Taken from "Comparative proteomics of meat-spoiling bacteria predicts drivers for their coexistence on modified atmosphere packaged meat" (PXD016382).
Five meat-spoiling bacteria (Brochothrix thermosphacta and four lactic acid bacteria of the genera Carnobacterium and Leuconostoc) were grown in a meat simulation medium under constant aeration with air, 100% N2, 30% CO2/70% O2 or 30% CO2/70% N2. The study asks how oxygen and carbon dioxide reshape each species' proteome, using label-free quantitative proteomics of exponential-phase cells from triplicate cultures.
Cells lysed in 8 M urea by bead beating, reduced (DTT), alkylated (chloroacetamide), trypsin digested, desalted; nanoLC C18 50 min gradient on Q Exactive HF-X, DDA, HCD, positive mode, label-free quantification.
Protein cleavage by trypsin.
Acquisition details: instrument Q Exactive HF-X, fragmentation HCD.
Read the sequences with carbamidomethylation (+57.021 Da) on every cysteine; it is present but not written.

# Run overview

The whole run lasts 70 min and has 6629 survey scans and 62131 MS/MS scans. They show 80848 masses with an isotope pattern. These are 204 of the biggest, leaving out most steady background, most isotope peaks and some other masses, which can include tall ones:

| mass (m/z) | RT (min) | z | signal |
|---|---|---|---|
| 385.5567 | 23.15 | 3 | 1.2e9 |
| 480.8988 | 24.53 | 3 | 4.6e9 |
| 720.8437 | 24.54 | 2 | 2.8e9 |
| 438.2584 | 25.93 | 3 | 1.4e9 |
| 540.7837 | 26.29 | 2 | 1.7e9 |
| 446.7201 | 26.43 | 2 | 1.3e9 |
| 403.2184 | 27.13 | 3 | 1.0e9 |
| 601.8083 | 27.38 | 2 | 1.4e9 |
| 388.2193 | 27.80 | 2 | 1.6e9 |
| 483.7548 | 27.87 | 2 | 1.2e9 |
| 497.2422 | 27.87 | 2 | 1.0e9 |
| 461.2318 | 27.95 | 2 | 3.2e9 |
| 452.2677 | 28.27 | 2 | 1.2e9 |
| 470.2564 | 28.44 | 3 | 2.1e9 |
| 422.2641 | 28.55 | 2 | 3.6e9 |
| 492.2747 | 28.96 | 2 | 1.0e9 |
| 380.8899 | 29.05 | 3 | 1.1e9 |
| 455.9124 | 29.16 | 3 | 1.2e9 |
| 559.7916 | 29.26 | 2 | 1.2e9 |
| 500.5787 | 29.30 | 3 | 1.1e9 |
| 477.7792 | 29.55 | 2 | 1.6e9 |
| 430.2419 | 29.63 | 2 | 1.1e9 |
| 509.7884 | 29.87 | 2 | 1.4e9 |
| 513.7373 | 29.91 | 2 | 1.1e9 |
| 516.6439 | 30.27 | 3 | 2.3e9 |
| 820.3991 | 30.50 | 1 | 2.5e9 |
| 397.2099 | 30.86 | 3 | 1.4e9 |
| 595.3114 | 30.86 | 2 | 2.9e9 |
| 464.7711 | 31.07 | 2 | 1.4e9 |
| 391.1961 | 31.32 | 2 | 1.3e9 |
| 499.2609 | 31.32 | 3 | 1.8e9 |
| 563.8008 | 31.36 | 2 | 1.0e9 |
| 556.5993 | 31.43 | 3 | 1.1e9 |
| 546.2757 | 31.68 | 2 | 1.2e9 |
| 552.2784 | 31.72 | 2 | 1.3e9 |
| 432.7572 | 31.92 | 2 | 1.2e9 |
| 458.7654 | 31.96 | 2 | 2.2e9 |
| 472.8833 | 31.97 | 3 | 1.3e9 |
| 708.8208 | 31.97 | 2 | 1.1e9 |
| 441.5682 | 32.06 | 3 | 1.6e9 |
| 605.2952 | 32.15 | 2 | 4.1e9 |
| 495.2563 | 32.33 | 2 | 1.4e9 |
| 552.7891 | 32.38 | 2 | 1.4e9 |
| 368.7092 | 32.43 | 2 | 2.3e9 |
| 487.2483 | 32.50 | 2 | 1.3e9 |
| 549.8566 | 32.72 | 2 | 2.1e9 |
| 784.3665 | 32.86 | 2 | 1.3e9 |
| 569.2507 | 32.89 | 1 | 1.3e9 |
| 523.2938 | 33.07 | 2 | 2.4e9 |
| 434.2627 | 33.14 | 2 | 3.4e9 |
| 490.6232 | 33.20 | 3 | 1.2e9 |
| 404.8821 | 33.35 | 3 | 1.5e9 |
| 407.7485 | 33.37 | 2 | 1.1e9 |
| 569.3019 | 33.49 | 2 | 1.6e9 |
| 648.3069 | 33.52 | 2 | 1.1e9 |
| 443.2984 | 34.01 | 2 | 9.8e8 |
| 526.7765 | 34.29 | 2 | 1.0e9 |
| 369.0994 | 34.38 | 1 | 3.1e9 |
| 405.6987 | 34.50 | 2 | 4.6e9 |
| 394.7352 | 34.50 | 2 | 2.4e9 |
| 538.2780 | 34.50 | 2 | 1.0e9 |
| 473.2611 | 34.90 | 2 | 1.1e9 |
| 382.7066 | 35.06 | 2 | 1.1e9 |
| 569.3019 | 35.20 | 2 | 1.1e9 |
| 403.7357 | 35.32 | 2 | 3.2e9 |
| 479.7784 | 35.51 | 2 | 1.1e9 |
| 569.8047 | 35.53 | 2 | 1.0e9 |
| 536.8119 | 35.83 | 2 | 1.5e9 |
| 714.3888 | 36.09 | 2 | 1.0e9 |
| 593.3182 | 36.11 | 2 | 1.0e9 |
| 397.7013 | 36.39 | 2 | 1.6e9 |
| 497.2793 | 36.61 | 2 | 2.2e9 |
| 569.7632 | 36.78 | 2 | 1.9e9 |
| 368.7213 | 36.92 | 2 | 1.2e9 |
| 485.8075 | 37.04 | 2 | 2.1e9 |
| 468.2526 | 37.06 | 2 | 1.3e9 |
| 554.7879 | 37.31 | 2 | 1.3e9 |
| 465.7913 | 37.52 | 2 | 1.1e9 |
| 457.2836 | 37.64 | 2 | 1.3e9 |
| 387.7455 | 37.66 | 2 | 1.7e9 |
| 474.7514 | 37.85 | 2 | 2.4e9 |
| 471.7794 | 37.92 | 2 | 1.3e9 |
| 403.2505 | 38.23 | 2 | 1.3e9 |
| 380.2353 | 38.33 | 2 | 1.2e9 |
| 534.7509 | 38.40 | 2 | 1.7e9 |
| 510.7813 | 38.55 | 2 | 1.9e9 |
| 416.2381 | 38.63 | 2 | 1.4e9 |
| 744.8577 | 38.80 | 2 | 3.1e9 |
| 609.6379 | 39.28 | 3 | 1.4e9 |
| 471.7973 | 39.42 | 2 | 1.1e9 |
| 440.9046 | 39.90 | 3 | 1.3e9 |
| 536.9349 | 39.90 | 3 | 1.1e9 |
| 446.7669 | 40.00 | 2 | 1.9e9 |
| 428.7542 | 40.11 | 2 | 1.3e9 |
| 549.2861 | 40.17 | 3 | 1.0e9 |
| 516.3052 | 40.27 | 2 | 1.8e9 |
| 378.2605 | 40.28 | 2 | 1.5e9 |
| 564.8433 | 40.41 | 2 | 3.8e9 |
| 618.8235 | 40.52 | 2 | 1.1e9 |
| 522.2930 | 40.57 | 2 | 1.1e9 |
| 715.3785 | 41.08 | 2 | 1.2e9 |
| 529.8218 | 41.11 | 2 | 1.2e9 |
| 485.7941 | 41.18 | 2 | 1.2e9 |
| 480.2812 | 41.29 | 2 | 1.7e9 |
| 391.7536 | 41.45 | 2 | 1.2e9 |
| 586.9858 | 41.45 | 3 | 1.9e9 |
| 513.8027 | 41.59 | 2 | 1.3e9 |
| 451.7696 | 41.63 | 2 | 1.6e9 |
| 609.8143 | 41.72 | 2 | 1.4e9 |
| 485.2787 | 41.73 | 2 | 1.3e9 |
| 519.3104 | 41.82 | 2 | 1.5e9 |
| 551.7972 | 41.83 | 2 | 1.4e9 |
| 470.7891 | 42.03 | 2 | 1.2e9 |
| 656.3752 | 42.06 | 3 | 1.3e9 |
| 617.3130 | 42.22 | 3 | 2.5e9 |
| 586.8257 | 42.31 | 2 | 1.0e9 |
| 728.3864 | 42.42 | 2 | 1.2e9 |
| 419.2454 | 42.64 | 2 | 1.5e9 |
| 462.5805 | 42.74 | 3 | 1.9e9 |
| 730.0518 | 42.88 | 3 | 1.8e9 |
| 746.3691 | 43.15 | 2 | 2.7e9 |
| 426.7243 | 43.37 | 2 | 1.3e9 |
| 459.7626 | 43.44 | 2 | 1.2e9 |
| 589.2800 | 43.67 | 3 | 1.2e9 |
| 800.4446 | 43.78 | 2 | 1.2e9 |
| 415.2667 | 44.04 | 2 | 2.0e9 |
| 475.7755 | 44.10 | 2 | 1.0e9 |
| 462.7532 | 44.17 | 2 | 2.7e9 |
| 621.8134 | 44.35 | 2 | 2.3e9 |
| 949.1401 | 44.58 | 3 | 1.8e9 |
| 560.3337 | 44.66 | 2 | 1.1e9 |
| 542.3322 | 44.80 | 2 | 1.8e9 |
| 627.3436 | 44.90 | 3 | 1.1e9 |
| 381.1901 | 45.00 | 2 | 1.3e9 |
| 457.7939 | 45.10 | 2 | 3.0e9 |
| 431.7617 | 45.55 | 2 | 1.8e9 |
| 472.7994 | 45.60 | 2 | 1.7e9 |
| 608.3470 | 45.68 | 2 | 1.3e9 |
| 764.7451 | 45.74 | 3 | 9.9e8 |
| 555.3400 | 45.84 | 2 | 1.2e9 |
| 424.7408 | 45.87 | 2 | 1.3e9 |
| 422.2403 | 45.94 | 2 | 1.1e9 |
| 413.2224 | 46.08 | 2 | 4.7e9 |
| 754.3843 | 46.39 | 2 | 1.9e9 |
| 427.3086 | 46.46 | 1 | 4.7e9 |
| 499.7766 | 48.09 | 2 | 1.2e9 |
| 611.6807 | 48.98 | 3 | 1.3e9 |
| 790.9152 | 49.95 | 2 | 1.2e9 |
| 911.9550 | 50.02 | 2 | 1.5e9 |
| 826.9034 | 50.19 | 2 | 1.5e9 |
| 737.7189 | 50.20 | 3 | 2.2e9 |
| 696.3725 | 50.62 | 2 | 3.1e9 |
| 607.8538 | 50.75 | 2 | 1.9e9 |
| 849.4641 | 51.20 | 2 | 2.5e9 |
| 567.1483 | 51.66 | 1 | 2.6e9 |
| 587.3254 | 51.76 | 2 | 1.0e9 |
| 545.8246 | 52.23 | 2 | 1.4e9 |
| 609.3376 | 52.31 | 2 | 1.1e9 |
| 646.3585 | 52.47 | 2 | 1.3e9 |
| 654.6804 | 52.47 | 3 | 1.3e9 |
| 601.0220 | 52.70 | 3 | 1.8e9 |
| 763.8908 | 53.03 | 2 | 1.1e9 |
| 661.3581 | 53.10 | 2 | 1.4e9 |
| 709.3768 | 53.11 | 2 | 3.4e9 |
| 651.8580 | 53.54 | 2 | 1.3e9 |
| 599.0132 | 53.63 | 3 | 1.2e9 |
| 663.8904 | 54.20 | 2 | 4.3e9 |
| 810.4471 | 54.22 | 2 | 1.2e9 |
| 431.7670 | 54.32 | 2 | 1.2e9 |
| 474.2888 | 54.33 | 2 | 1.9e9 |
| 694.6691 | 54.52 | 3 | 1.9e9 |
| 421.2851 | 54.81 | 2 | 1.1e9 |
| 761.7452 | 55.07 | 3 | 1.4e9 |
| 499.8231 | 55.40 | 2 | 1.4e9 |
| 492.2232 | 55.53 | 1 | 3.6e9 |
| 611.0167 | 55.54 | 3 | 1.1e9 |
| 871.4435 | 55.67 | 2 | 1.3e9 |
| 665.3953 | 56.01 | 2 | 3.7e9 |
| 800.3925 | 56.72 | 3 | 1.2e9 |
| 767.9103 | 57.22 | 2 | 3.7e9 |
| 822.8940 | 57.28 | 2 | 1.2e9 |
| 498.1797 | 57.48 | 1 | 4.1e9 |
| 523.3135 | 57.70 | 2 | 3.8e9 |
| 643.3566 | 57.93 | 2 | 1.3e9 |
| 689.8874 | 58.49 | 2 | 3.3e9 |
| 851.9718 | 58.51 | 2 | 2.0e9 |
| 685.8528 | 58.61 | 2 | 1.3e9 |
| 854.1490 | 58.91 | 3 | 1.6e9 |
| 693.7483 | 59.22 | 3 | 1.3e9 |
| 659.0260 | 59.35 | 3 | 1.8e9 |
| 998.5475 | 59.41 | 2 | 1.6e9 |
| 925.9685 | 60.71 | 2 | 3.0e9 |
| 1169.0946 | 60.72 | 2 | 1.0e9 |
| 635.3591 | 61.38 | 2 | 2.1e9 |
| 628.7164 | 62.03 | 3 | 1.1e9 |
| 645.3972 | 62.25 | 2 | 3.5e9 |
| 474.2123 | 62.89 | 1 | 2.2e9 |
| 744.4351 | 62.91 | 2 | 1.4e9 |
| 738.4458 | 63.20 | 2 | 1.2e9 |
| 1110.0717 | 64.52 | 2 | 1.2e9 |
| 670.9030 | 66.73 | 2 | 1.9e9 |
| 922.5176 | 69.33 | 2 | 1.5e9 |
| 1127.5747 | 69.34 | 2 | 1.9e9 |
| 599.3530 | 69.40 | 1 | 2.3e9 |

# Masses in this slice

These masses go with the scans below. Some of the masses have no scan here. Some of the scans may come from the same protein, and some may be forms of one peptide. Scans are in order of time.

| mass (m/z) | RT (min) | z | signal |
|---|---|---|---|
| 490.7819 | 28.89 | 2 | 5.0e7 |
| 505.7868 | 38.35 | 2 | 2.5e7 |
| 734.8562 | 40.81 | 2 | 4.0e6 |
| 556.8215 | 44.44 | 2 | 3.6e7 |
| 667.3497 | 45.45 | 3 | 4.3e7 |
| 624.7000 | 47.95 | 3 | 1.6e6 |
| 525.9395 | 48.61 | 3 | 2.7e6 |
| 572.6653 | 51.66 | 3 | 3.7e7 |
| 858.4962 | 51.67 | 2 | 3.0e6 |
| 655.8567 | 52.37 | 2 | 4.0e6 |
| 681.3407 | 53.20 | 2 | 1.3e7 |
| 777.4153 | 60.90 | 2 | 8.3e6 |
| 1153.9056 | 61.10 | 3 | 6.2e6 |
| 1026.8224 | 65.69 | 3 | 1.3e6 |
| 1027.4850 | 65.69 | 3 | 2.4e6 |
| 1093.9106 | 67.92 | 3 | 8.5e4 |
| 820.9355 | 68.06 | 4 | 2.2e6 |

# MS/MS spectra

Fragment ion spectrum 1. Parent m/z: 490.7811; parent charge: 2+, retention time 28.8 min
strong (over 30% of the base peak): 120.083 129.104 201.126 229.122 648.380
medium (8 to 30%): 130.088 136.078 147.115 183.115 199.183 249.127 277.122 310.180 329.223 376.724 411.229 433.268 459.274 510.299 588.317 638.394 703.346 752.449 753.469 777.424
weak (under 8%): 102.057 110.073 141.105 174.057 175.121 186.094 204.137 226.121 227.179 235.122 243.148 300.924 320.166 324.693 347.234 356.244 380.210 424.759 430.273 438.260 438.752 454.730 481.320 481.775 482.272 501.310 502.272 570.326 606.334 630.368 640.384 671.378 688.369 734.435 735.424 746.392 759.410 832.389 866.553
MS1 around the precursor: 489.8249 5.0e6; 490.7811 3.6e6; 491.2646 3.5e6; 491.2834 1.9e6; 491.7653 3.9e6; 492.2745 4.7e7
Ions assigned: 147.12 is y1; 310.18 is y2; 411.23 is y3; 510.30 is y4; 638.39 is y5; 376.72 is y6^2+; 433.27 is y7^2+; 229.12 is b2; 671.38 is b6; 129.10 is y1-18; 130.09 is y1-17; 734.44 is y6-18; 201.13 is a2; 481.78 is precursor-18^2+; 482.27 is precursor-17^2+; 329.22 is internal-KVT; 136.08 is immonium Y
Sequence: DLNKVTYK
Reliability: firm, 99%
Source protein: DUF4044 domain-containing protein (RAK27_06590, A0AAW9K0D2)

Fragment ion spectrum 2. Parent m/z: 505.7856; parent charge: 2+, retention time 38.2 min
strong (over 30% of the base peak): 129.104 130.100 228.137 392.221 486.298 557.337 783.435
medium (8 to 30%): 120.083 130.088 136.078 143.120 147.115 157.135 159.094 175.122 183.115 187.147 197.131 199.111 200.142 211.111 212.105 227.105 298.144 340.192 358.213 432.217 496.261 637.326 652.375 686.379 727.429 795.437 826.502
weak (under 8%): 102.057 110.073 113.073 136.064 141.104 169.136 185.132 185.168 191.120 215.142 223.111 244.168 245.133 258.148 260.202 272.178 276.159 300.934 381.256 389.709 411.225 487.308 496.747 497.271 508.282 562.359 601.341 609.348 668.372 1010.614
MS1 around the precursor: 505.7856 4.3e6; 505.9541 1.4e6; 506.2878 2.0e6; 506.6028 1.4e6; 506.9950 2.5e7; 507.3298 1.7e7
Ions assigned: 147.12 is y1; 276.16 is y2; 486.30 is y4; 557.34 is y5; 686.38 is y6; 783.44 is y7; 392.22 is y7^2+; 228.14 is b2; 129.10 is y1-18; 130.09 is y1-17; 258.15 is y2-18; 668.37 is y6-18; 211.11 is b2-17; 200.14 is a2; 497.27 is precursor-17^2+; 199.11 is internal-PE-28; 212.11 is internal-NP; 227.11 is internal-PE; 298.14 is internal-PEA; 340.19 is internal-PLE; 508.28 is internal-PEAPL; 637.33 is internal-PEAPLE; 102.06 is immonium E
Sequence: INPEAPLEK
Reliability: firm, 99%
Source protein: S-(hydroxymethyl)glutathione dehydrogenase (RAK27_03710, A0AAW9JYH8)

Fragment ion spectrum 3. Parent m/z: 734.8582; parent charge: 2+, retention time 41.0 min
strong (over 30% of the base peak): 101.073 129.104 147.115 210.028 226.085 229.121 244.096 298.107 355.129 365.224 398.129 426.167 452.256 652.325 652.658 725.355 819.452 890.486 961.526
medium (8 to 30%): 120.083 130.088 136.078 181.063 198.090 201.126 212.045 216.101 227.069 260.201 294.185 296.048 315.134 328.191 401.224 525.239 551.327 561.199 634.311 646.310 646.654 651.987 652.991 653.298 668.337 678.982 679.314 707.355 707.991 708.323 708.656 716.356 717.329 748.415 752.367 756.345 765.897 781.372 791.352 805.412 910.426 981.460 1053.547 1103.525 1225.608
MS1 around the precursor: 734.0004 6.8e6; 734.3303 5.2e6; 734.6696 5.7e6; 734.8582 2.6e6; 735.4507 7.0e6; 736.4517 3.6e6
Ions assigned: 147.12 is y1; 260.20 is y2; 748.42 is y6; 819.45 is y7; 890.49 is y8; 1053.55 is y9; 1225.61 is y11; 244.10 is b2; 129.10 is y1-18; 130.09 is y1-17; 401.22 is y7-18^2+; 226.09 is b2-18; 227.07 is b2-17; 561.20 is b5-18; 101.07 is a1; 216.10 is a2; 136.08 is immonium Y
Sequence: QN[+0.9840]GDYAASCQLLK
Reliability: tentative, 60%
Other candidates: Q[+0.9840]NGDYAASCQLLK [speculative, 25%]
Source protein: Tetratricopeptide repeat protein (RAK27_09445, A0AAW9K5D1)

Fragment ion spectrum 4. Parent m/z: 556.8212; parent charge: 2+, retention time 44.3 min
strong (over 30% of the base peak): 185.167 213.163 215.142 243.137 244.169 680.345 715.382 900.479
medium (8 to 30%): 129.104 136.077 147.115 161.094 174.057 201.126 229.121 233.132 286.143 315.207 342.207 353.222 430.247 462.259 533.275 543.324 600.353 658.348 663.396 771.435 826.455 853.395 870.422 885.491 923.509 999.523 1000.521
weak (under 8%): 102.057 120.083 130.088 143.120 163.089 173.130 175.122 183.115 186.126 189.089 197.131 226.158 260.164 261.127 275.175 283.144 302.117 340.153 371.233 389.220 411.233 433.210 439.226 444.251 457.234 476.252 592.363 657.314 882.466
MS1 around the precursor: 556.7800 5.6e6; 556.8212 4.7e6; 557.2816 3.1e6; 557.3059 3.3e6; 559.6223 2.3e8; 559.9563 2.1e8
Ions assigned: 147.12 is y1; 244.17 is y2; 315.21 is y3; 444.25 is y4; 543.32 is y5; 658.35 is y6; 771.44 is y7; 900.48 is y8; 213.16 is b2; 342.21 is b3; 129.10 is y1-18; 130.09 is y1-17; 226.16 is y2-18; 882.47 is y8-18; 185.17 is a2; 457.23 is internal-VEID; 102.06 is immonium E
Sequence: IVEIDVEAPK
Reliability: firm, 99%
Source protein: S-(hydroxymethyl)glutathione dehydrogenase (RAK27_03710, A0AAW9JYH8)
Apparently also in the isolation window: LDGIDGLGPTR (2+), giving 175.12 is y1; 229.12 is b2; 286.14 is b3; 430.25 is y4; 600.35 is y6; 715.38 is y7; 885.49 is y9; 1000.52 is y10

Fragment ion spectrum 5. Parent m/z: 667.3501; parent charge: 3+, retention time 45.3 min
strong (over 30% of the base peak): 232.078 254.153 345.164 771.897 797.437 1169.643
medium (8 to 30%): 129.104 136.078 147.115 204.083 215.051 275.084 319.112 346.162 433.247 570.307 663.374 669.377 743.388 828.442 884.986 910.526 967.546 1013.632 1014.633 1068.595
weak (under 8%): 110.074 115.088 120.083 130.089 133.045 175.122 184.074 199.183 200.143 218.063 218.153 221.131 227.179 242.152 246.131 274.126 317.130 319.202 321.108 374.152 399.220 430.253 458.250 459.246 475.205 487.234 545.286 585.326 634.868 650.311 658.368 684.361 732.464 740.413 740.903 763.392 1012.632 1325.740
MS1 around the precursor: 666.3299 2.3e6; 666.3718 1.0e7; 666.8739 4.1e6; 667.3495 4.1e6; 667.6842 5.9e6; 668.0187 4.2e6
Ions assigned: 147.12 is y1; 218.15 is y2; 319.20 is y3; 433.25 is y4; 570.31 is y5; 669.38 is y6; 740.41 is y7; 797.44 is y8; 399.22 is y8^2+; 910.53 is y9; 967.55 is y10; 1068.60 is y11; 1169.64 is y12; 585.33 is y12^2+; 1325.74 is y14; 663.37 is y14^2+; 743.39 is y15^2+; 771.90 is y16^2+; 828.44 is y17^2+; 884.99 is y18^2+; 232.08 is b2; 345.16 is b3; 458.25 is b4; 129.10 is y1-18; 130.09 is y1-17; 200.14 is y2-18; 763.39 is y16-17^2+; 204.08 is a2; 430.25 is a4; 199.18 is internal-LL-28; 218.06 is internal-GC; 227.18 is internal-LL; 242.15 is internal-IGA; 246.13 is internal-CL-28; 274.13 is internal-CL; 275.08 is internal-GCG; 317.13 is internal-CGV; 374.15 is internal-GCGV; 110.07 is immonium H; 133.05 is immonium C(cam)
Sequence: ACLLGCGVTTGIGAVHNTAK
Reliability: firm, 99%
Source protein: S-(hydroxymethyl)glutathione dehydrogenase (RAK27_03710, A0AAW9JYH8)

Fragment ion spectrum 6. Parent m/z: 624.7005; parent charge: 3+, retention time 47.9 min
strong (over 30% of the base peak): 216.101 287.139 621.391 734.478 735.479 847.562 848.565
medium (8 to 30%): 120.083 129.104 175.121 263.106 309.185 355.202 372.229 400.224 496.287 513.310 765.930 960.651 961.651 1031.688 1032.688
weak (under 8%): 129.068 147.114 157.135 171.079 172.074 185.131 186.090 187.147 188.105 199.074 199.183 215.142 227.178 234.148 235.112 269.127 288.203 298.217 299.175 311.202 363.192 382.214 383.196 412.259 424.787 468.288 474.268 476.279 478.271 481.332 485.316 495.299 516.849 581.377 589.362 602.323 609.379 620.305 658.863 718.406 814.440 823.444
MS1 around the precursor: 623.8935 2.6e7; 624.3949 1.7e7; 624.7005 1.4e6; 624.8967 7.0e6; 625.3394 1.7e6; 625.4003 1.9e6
Ions assigned: none
Sequence: no peptide assigned

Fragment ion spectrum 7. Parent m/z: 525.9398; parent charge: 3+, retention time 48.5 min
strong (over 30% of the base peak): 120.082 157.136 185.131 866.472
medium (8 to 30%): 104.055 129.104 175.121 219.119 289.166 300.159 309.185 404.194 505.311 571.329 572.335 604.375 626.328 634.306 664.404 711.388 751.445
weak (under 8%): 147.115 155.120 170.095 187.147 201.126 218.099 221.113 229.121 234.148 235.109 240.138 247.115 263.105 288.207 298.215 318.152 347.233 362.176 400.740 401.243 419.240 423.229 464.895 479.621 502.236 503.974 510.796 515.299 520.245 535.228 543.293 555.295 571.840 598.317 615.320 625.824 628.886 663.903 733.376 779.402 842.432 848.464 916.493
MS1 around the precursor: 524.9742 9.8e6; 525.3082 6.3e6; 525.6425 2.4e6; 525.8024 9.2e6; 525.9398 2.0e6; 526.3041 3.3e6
Ions assigned: 175.12 is y1; 634.31 is y5; 733.38 is y6; 543.29 is b5; 711.39 is b7; 842.43 is b8; 515.30 is a5; 104.06 is immonium M
Sequence: GRSELPAMVEQAMR with an M+1 precursor
Reliability: fair, 65%
Source protein: S-(hydroxymethyl)glutathione dehydrogenase (RAK27_03710, A0AAW9JYH8), if the peptide is right

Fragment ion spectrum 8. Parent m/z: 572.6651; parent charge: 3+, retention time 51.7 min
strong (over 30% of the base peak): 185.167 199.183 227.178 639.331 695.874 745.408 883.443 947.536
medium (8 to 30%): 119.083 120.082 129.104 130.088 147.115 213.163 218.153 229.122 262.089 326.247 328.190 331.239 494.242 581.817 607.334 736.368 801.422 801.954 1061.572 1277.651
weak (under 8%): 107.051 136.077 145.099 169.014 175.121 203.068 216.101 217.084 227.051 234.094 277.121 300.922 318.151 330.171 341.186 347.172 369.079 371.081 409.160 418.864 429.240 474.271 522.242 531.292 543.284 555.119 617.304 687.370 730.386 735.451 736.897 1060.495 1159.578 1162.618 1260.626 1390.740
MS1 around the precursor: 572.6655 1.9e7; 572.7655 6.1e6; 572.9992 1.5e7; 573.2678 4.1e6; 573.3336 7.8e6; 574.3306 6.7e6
Ions assigned: 147.12 is y1; 218.15 is y2; 331.24 is y3; 735.45 is y6; 947.54 is y8; 474.27 is y8^2+; 1061.57 is y9; 531.29 is y9^2+; 1162.62 is y10; 581.82 is y10^2+; 1277.65 is y11; 639.33 is y11^2+; 1390.74 is y12; 695.87 is y12^2+; 745.41 is y13^2+; 801.95 is y14^2+; 227.18 is b2; 326.25 is b3; 129.10 is y1-18; 130.09 is y1-17; 1260.63 is y11-17; 736.90 is y13-17^2+; 199.18 is a2; 185.17 is internal-LV-28; 213.16 is internal-LV; 216.10 is internal-TN; 217.08 is internal-DT; 229.12 is internal-ID; 277.12 is internal-FE; 328.19 is internal-VID; 330.17 is internal-IDT; 341.19 is internal-PDK; 429.24 is internal-VIDT; 617.30 is internal-PDKFE; 730.39 is internal-PDKFEL; 120.08 is immonium F
Sequence: ILVIDTNPDKFELAK
Reliability: firm, 99%
Source protein: S-(hydroxymethyl)glutathione dehydrogenase (RAK27_03710, A0AAW9JYH8)
Apparently also in the isolation window: TCFELFGDR (2+), giving 175.12 is y1; 262.09 is b2; 347.17 is y3; 409.16 is b3; 494.24 is y4; 736.37 is y6; 883.44 is y7

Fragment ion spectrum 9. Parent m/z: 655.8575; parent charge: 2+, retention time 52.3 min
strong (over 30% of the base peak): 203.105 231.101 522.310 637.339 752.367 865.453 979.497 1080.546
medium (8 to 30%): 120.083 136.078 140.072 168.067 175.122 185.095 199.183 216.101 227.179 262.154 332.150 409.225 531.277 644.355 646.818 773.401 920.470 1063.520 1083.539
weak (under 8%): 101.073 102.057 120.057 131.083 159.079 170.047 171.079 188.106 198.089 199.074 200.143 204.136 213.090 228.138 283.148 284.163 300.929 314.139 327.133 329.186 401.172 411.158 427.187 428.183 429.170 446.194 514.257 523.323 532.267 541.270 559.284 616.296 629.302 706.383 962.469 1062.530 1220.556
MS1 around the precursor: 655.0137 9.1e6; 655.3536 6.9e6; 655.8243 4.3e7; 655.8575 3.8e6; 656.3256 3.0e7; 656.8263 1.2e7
Ions assigned: 175.12 is y1; 644.36 is y6; 773.40 is y7; 920.47 is y8; 1083.54 is y9; 227.18 is b2; 199.18 is a2; 101.07 is immonium Q; 102.06 is immonium E; 120.08 is immonium F; 136.08 is immonium Y
Sequence: ILYFELNGQGR with an M+1 precursor
Reliability: tentative, 50%
Other candidates: IIYFELNGQGR with an M+1 precursor [speculative, 20%]
These differ only by I and L, which have the same mass.
Source protein: Pyruvate carboxylase (RAK27_16805, A0AAW9K6R5), if the peptide is right

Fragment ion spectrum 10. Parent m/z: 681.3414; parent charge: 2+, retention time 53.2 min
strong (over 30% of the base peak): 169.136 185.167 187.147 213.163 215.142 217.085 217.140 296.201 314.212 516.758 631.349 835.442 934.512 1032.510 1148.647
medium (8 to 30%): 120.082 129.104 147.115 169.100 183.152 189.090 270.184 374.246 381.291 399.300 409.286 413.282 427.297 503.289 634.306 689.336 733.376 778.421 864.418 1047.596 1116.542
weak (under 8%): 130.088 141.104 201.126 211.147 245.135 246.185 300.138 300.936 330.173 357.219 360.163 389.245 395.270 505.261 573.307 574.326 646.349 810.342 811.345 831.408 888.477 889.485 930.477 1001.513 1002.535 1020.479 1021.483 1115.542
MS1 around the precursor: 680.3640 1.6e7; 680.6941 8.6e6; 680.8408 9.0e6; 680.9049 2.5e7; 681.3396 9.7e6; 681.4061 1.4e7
Ions assigned: 505.26 is y4; 634.31 is y5; 733.38 is y6; 864.42 is y7; 1032.51 is y9; 516.76 is y9^2+; 573.31 is y10^2+; 217.09 is b2; 330.17 is b3; 189.09 is a2
Sequence: SELPAMVEQAMR
Reliability: good, 90%
Source protein: S-(hydroxymethyl)glutathione dehydrogenase (RAK27_03710, A0AAW9JYH8)
Apparently also in the isolation window: IVTIVGFGAEQVK (2+), giving 147.12 is y1; 213.16 is b2; 246.19 is y2; 314.21 is b3; 374.25 is y3; 427.30 is b4; 503.29 is y4; 574.33 is y5; 631.35 is y6; 778.42 is y7; 835.44 is y8; 934.51 is y9; 1047.60 is y10; 1148.65 is y11

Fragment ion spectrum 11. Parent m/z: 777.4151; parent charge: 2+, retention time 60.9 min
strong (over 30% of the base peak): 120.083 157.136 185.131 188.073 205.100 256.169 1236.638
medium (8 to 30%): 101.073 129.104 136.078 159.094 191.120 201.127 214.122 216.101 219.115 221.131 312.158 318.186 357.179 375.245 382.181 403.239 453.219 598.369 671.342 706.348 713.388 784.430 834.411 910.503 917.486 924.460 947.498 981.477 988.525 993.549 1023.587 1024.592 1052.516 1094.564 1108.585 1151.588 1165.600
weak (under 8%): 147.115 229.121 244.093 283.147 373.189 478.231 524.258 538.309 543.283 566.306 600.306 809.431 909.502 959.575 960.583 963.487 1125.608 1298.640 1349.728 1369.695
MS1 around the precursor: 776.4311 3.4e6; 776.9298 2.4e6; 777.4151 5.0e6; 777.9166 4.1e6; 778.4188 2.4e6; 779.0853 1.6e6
Ions assigned: 205.10 is y1; 318.19 is y2; 917.49 is y7; 988.53 is y8; 1151.59 is y9; 1369.70 is y11; 185.13 is b2; 256.17 is b3; 403.24 is b4; 566.31 is b5; 993.55 is b9; 1108.59 is b10; 1236.64 is b11; 1349.73 is b12; 157.14 is a2; 375.25 is a4; 538.31 is a5; 191.12 is internal-AF-28; 201.13 is internal-LD-28; 219.12 is internal-AF; 229.12 is internal-LD; 357.18 is internal-LDQ; 382.18 is internal-AFY; 453.22 is internal-AFYA; 101.07 is immonium Q; 120.08 is immonium F; 136.08 is immonium Y; 159.09 is immonium W
Sequence: AIAFYADKLDQIW
Reliability: firm, 99%
Source protein: Tetratricopeptide repeat protein (RAK27_09445, A0AAW9K5D1)

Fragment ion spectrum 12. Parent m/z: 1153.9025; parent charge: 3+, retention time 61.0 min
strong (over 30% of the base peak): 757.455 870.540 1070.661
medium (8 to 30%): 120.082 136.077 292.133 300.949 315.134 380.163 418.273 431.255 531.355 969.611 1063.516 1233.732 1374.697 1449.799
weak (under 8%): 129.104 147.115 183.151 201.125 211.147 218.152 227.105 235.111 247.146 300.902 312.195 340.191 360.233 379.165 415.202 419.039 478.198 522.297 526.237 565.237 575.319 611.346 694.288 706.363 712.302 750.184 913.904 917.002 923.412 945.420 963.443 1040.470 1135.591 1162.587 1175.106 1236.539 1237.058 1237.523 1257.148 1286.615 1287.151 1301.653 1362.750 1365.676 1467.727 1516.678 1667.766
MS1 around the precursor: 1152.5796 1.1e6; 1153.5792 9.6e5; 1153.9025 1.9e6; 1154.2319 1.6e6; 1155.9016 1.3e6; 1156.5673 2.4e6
Ions assigned: 147.12 is y1; 218.15 is y2; 418.27 is y4; 531.36 is y5; 757.46 is y7; 870.54 is y8; 969.61 is y9; 1070.66 is y10; 1233.73 is y11; 1449.80 is y13; 235.11 is b2; 129.10 is y1-18; 201.13 is y2-17; 380.16 is b3-18; 923.41 is b16-18^2+; 1040.47 is b18-18^2+; 1237.06 is b21-18^2+; 183.15 is internal-PI-28; 211.15 is internal-PI; 227.11 is internal-EP; 340.19 is internal-EPI; 611.35 is internal-PEISLA; 120.08 is immonium F; 136.08 is immonium Y
Sequence: FSYLGEPIYHYM[+15.9949]GTSTFSEYTVIPEISLAK
Reliability: good, 90%
Source protein: S-(hydroxymethyl)glutathione dehydrogenase (RAK27_03710, A0AAW9JYH8)

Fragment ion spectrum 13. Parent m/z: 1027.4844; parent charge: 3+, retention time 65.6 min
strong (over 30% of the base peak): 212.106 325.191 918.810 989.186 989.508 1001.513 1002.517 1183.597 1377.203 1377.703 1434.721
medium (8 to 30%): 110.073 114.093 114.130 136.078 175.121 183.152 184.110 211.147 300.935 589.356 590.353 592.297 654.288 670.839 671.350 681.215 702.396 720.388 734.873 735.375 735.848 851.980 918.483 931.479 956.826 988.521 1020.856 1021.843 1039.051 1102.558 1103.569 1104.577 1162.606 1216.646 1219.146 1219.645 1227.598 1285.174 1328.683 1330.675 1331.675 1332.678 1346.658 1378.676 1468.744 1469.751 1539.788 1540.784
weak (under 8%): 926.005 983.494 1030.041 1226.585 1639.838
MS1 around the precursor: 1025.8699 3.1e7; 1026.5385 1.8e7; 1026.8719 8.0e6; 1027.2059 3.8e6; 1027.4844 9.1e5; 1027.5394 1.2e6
Ions assigned: 1183.60 is y9; 592.30 is y9^2+; 1346.66 is y10; 654.29 is b12-18^2+; 110.07 is immonium H; 136.08 is immonium Y
Sequence: MGEEPTHEDVLSYIMYPQVFLEYCK with an M+2 precursor
Reliability: tentative, 40%
Source protein: Pyruvate carboxylase (RAK27_16805, A0AAW9K6R5), if the peptide is right

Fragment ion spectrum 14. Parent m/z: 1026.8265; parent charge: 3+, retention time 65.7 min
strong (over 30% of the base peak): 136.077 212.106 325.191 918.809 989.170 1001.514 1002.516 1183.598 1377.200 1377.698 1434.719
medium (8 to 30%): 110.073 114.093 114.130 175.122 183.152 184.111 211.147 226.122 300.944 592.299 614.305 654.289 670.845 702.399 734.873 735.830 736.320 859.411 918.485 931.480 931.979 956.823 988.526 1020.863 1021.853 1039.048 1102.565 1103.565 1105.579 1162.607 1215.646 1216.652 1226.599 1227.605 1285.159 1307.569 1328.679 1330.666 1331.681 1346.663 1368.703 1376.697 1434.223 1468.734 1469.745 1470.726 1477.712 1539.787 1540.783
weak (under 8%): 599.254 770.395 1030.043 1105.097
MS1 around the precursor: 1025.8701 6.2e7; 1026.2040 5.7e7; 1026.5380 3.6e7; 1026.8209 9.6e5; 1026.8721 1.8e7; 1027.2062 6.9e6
Ions assigned: 599.25 is y4; 859.41 is y6; 1183.60 is y9; 592.30 is y9^2+; 1346.66 is y10; 1477.71 is y11; 1307.57 is b12-18; 654.29 is b12-18^2+; 735.83 is b13-18^2+; 110.07 is immonium H; 136.08 is immonium Y
Sequence: MGEEPTHEDVLSYIMYPQVFLEYCK
Reliability: tentative, 60%
Source protein: Pyruvate carboxylase (RAK27_16805, A0AAW9K6R5), if the peptide is right
Apparently also in the isolation window: LPNPSMIDEEVIVVAHDLTPSDTAQLNR (3+), giving 175.12 is y1; 211.15 is b2; 325.19 is b3; 702.40 is y6; 1001.51 is y9; 1102.57 is y10; 1215.65 is y11

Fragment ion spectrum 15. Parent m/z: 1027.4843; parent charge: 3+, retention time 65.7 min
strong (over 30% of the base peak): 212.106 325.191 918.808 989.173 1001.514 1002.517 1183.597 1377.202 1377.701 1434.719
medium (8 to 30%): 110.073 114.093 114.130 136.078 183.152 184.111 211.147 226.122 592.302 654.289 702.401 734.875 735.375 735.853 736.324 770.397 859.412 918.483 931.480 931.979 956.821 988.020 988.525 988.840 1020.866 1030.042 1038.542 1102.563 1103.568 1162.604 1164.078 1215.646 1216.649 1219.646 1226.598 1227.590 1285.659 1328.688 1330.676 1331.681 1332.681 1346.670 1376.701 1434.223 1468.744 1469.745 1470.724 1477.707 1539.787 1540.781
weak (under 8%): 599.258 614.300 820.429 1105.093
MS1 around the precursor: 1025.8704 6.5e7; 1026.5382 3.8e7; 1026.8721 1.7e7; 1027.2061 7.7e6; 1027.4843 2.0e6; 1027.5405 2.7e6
Ions assigned: 599.26 is y4; 859.41 is y6; 1183.60 is y9; 592.30 is y9^2+; 1346.67 is y10; 1477.71 is y11; 654.29 is b12-18^2+; 110.07 is immonium H; 136.08 is immonium Y
Sequence: MGEEPTHEDVLSYIMYPQVFLEYCK with an M+2 precursor
Reliability: tentative, 60%
Source protein: Pyruvate carboxylase (RAK27_16805, A0AAW9K6R5), if the peptide is right

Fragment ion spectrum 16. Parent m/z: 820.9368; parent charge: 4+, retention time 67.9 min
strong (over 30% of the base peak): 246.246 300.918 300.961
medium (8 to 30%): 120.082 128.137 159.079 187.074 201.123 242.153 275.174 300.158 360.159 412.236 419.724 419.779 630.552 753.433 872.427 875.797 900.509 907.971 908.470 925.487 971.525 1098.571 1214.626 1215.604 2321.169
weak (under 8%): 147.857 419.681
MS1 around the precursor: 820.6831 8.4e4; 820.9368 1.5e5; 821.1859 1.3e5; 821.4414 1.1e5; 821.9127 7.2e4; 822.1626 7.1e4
Ions assigned: 275.17 is y3; 412.24 is y4; 753.43 is y7; 900.51 is y8; 971.53 is y9; 1214.63 is y11; 907.97 is y16^2+; 187.07 is b2; 300.16 is b3; 159.08 is a2; 360.16 is internal-DPF; 120.08 is immonium F; 908.47 is y16^2+ iso1
Sequence: GEIQLDPFITHTLPFDQINEAFDLLHAGK with an M+1 precursor
Reliability: good, 85%
Source protein: S-(hydroxymethyl)glutathione dehydrogenase (RAK27_03710, A0AAW9JYH8)

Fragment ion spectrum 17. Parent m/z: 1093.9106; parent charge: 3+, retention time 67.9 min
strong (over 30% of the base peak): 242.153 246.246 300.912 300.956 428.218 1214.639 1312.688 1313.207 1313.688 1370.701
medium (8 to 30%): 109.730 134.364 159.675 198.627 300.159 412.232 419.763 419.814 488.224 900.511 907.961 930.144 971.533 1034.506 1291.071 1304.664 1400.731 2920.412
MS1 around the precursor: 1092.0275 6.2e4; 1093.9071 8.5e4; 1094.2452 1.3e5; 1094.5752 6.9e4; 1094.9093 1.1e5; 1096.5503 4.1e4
Ions assigned: 412.23 is y4; 900.51 is y8; 971.53 is y9; 1214.64 is y11; 907.96 is y16^2+; 1312.69 is y23^2+; 300.16 is b3; 428.22 is b4
Sequence: GEIQLDPFITHTLPFDQINEAFDLLHAGK
Reliability: good, 90%
Source protein: S-(hydroxymethyl)glutathione dehydrogenase (RAK27_03710, A0AAW9JYH8)

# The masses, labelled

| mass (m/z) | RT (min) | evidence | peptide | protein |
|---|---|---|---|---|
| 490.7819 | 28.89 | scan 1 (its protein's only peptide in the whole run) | DLNKVTYK | DUF4044 domain-containing protein (A0AAW9K0D2) (rests on one peptide) |
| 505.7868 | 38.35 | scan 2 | INPEAPLEK | S-(hydroxymethyl)glutathione dehydrogenase (A0AAW9JYH8) |
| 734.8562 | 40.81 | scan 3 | QN[+0.9840]GDYAASCQLLK (uncertain) | Tetratricopeptide repeat protein (A0AAW9K5D1) |
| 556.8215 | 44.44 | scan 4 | IVEIDVEAPK | S-(hydroxymethyl)glutathione dehydrogenase (A0AAW9JYH8) |
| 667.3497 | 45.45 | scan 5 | ACLLGCGVTTGIGAVHNTAK | S-(hydroxymethyl)glutathione dehydrogenase (A0AAW9JYH8) |
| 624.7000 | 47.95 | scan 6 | unknown | - |
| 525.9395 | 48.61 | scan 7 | GRSELPAMVEQAMR with an M+1 precursor (uncertain) | S-(hydroxymethyl)glutathione dehydrogenase (A0AAW9JYH8), if the peptide is right |
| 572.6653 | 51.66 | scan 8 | ILVIDTNPDKFELAK | S-(hydroxymethyl)glutathione dehydrogenase (A0AAW9JYH8) |
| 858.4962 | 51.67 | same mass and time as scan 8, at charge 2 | ILVIDTNPDKFELAK | S-(hydroxymethyl)glutathione dehydrogenase (A0AAW9JYH8) |
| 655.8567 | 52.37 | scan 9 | ILYFELNGQGR with an M+1 precursor (uncertain) | Pyruvate carboxylase (A0AAW9K6R5), if the peptide is right |
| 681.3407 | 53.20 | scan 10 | SELPAMVEQAMR | S-(hydroxymethyl)glutathione dehydrogenase (A0AAW9JYH8) |
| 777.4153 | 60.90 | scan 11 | AIAFYADKLDQIW | Tetratricopeptide repeat protein (A0AAW9K5D1) |
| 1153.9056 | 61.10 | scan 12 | FSYLGEPIYHYM[+15.9949]GTSTFSEYTVIPEISLAK | S-(hydroxymethyl)glutathione dehydrogenase (A0AAW9JYH8) |
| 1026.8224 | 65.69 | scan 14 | MGEEPTHEDVLSYIMYPQVFLEYCK (uncertain) | Pyruvate carboxylase (A0AAW9K6R5), if the peptide is right |
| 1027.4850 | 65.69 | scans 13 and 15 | MGEEPTHEDVLSYIMYPQVFLEYCK with an M+2 precursor (uncertain) | Pyruvate carboxylase (A0AAW9K6R5), if the peptide is right |
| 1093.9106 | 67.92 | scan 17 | GEIQLDPFITHTLPFDQINEAFDLLHAGK | S-(hydroxymethyl)glutathione dehydrogenase (A0AAW9JYH8) |
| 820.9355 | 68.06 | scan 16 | GEIQLDPFITHTLPFDQINEAFDLLHAGK with an M+1 precursor | S-(hydroxymethyl)glutathione dehydrogenase (A0AAW9JYH8) |

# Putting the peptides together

- Scans 2, 4, 5, 8, 10, 12, 16 and 17: 7 peptides of S-(hydroxymethyl)glutathione dehydrogenase (RAK27_03710, A0AAW9JYH8). These scans cover residues 17-26, 125-183, 214-228 and 321-361 of its 370 residues. Scan 7 may belong here too.
- Scans 3 and 11: 2 peptides of Tetratricopeptide repeat protein (RAK27_09445, A0AAW9K5D1). These scans cover residues 13-25 and 148-160 of its 160 residues.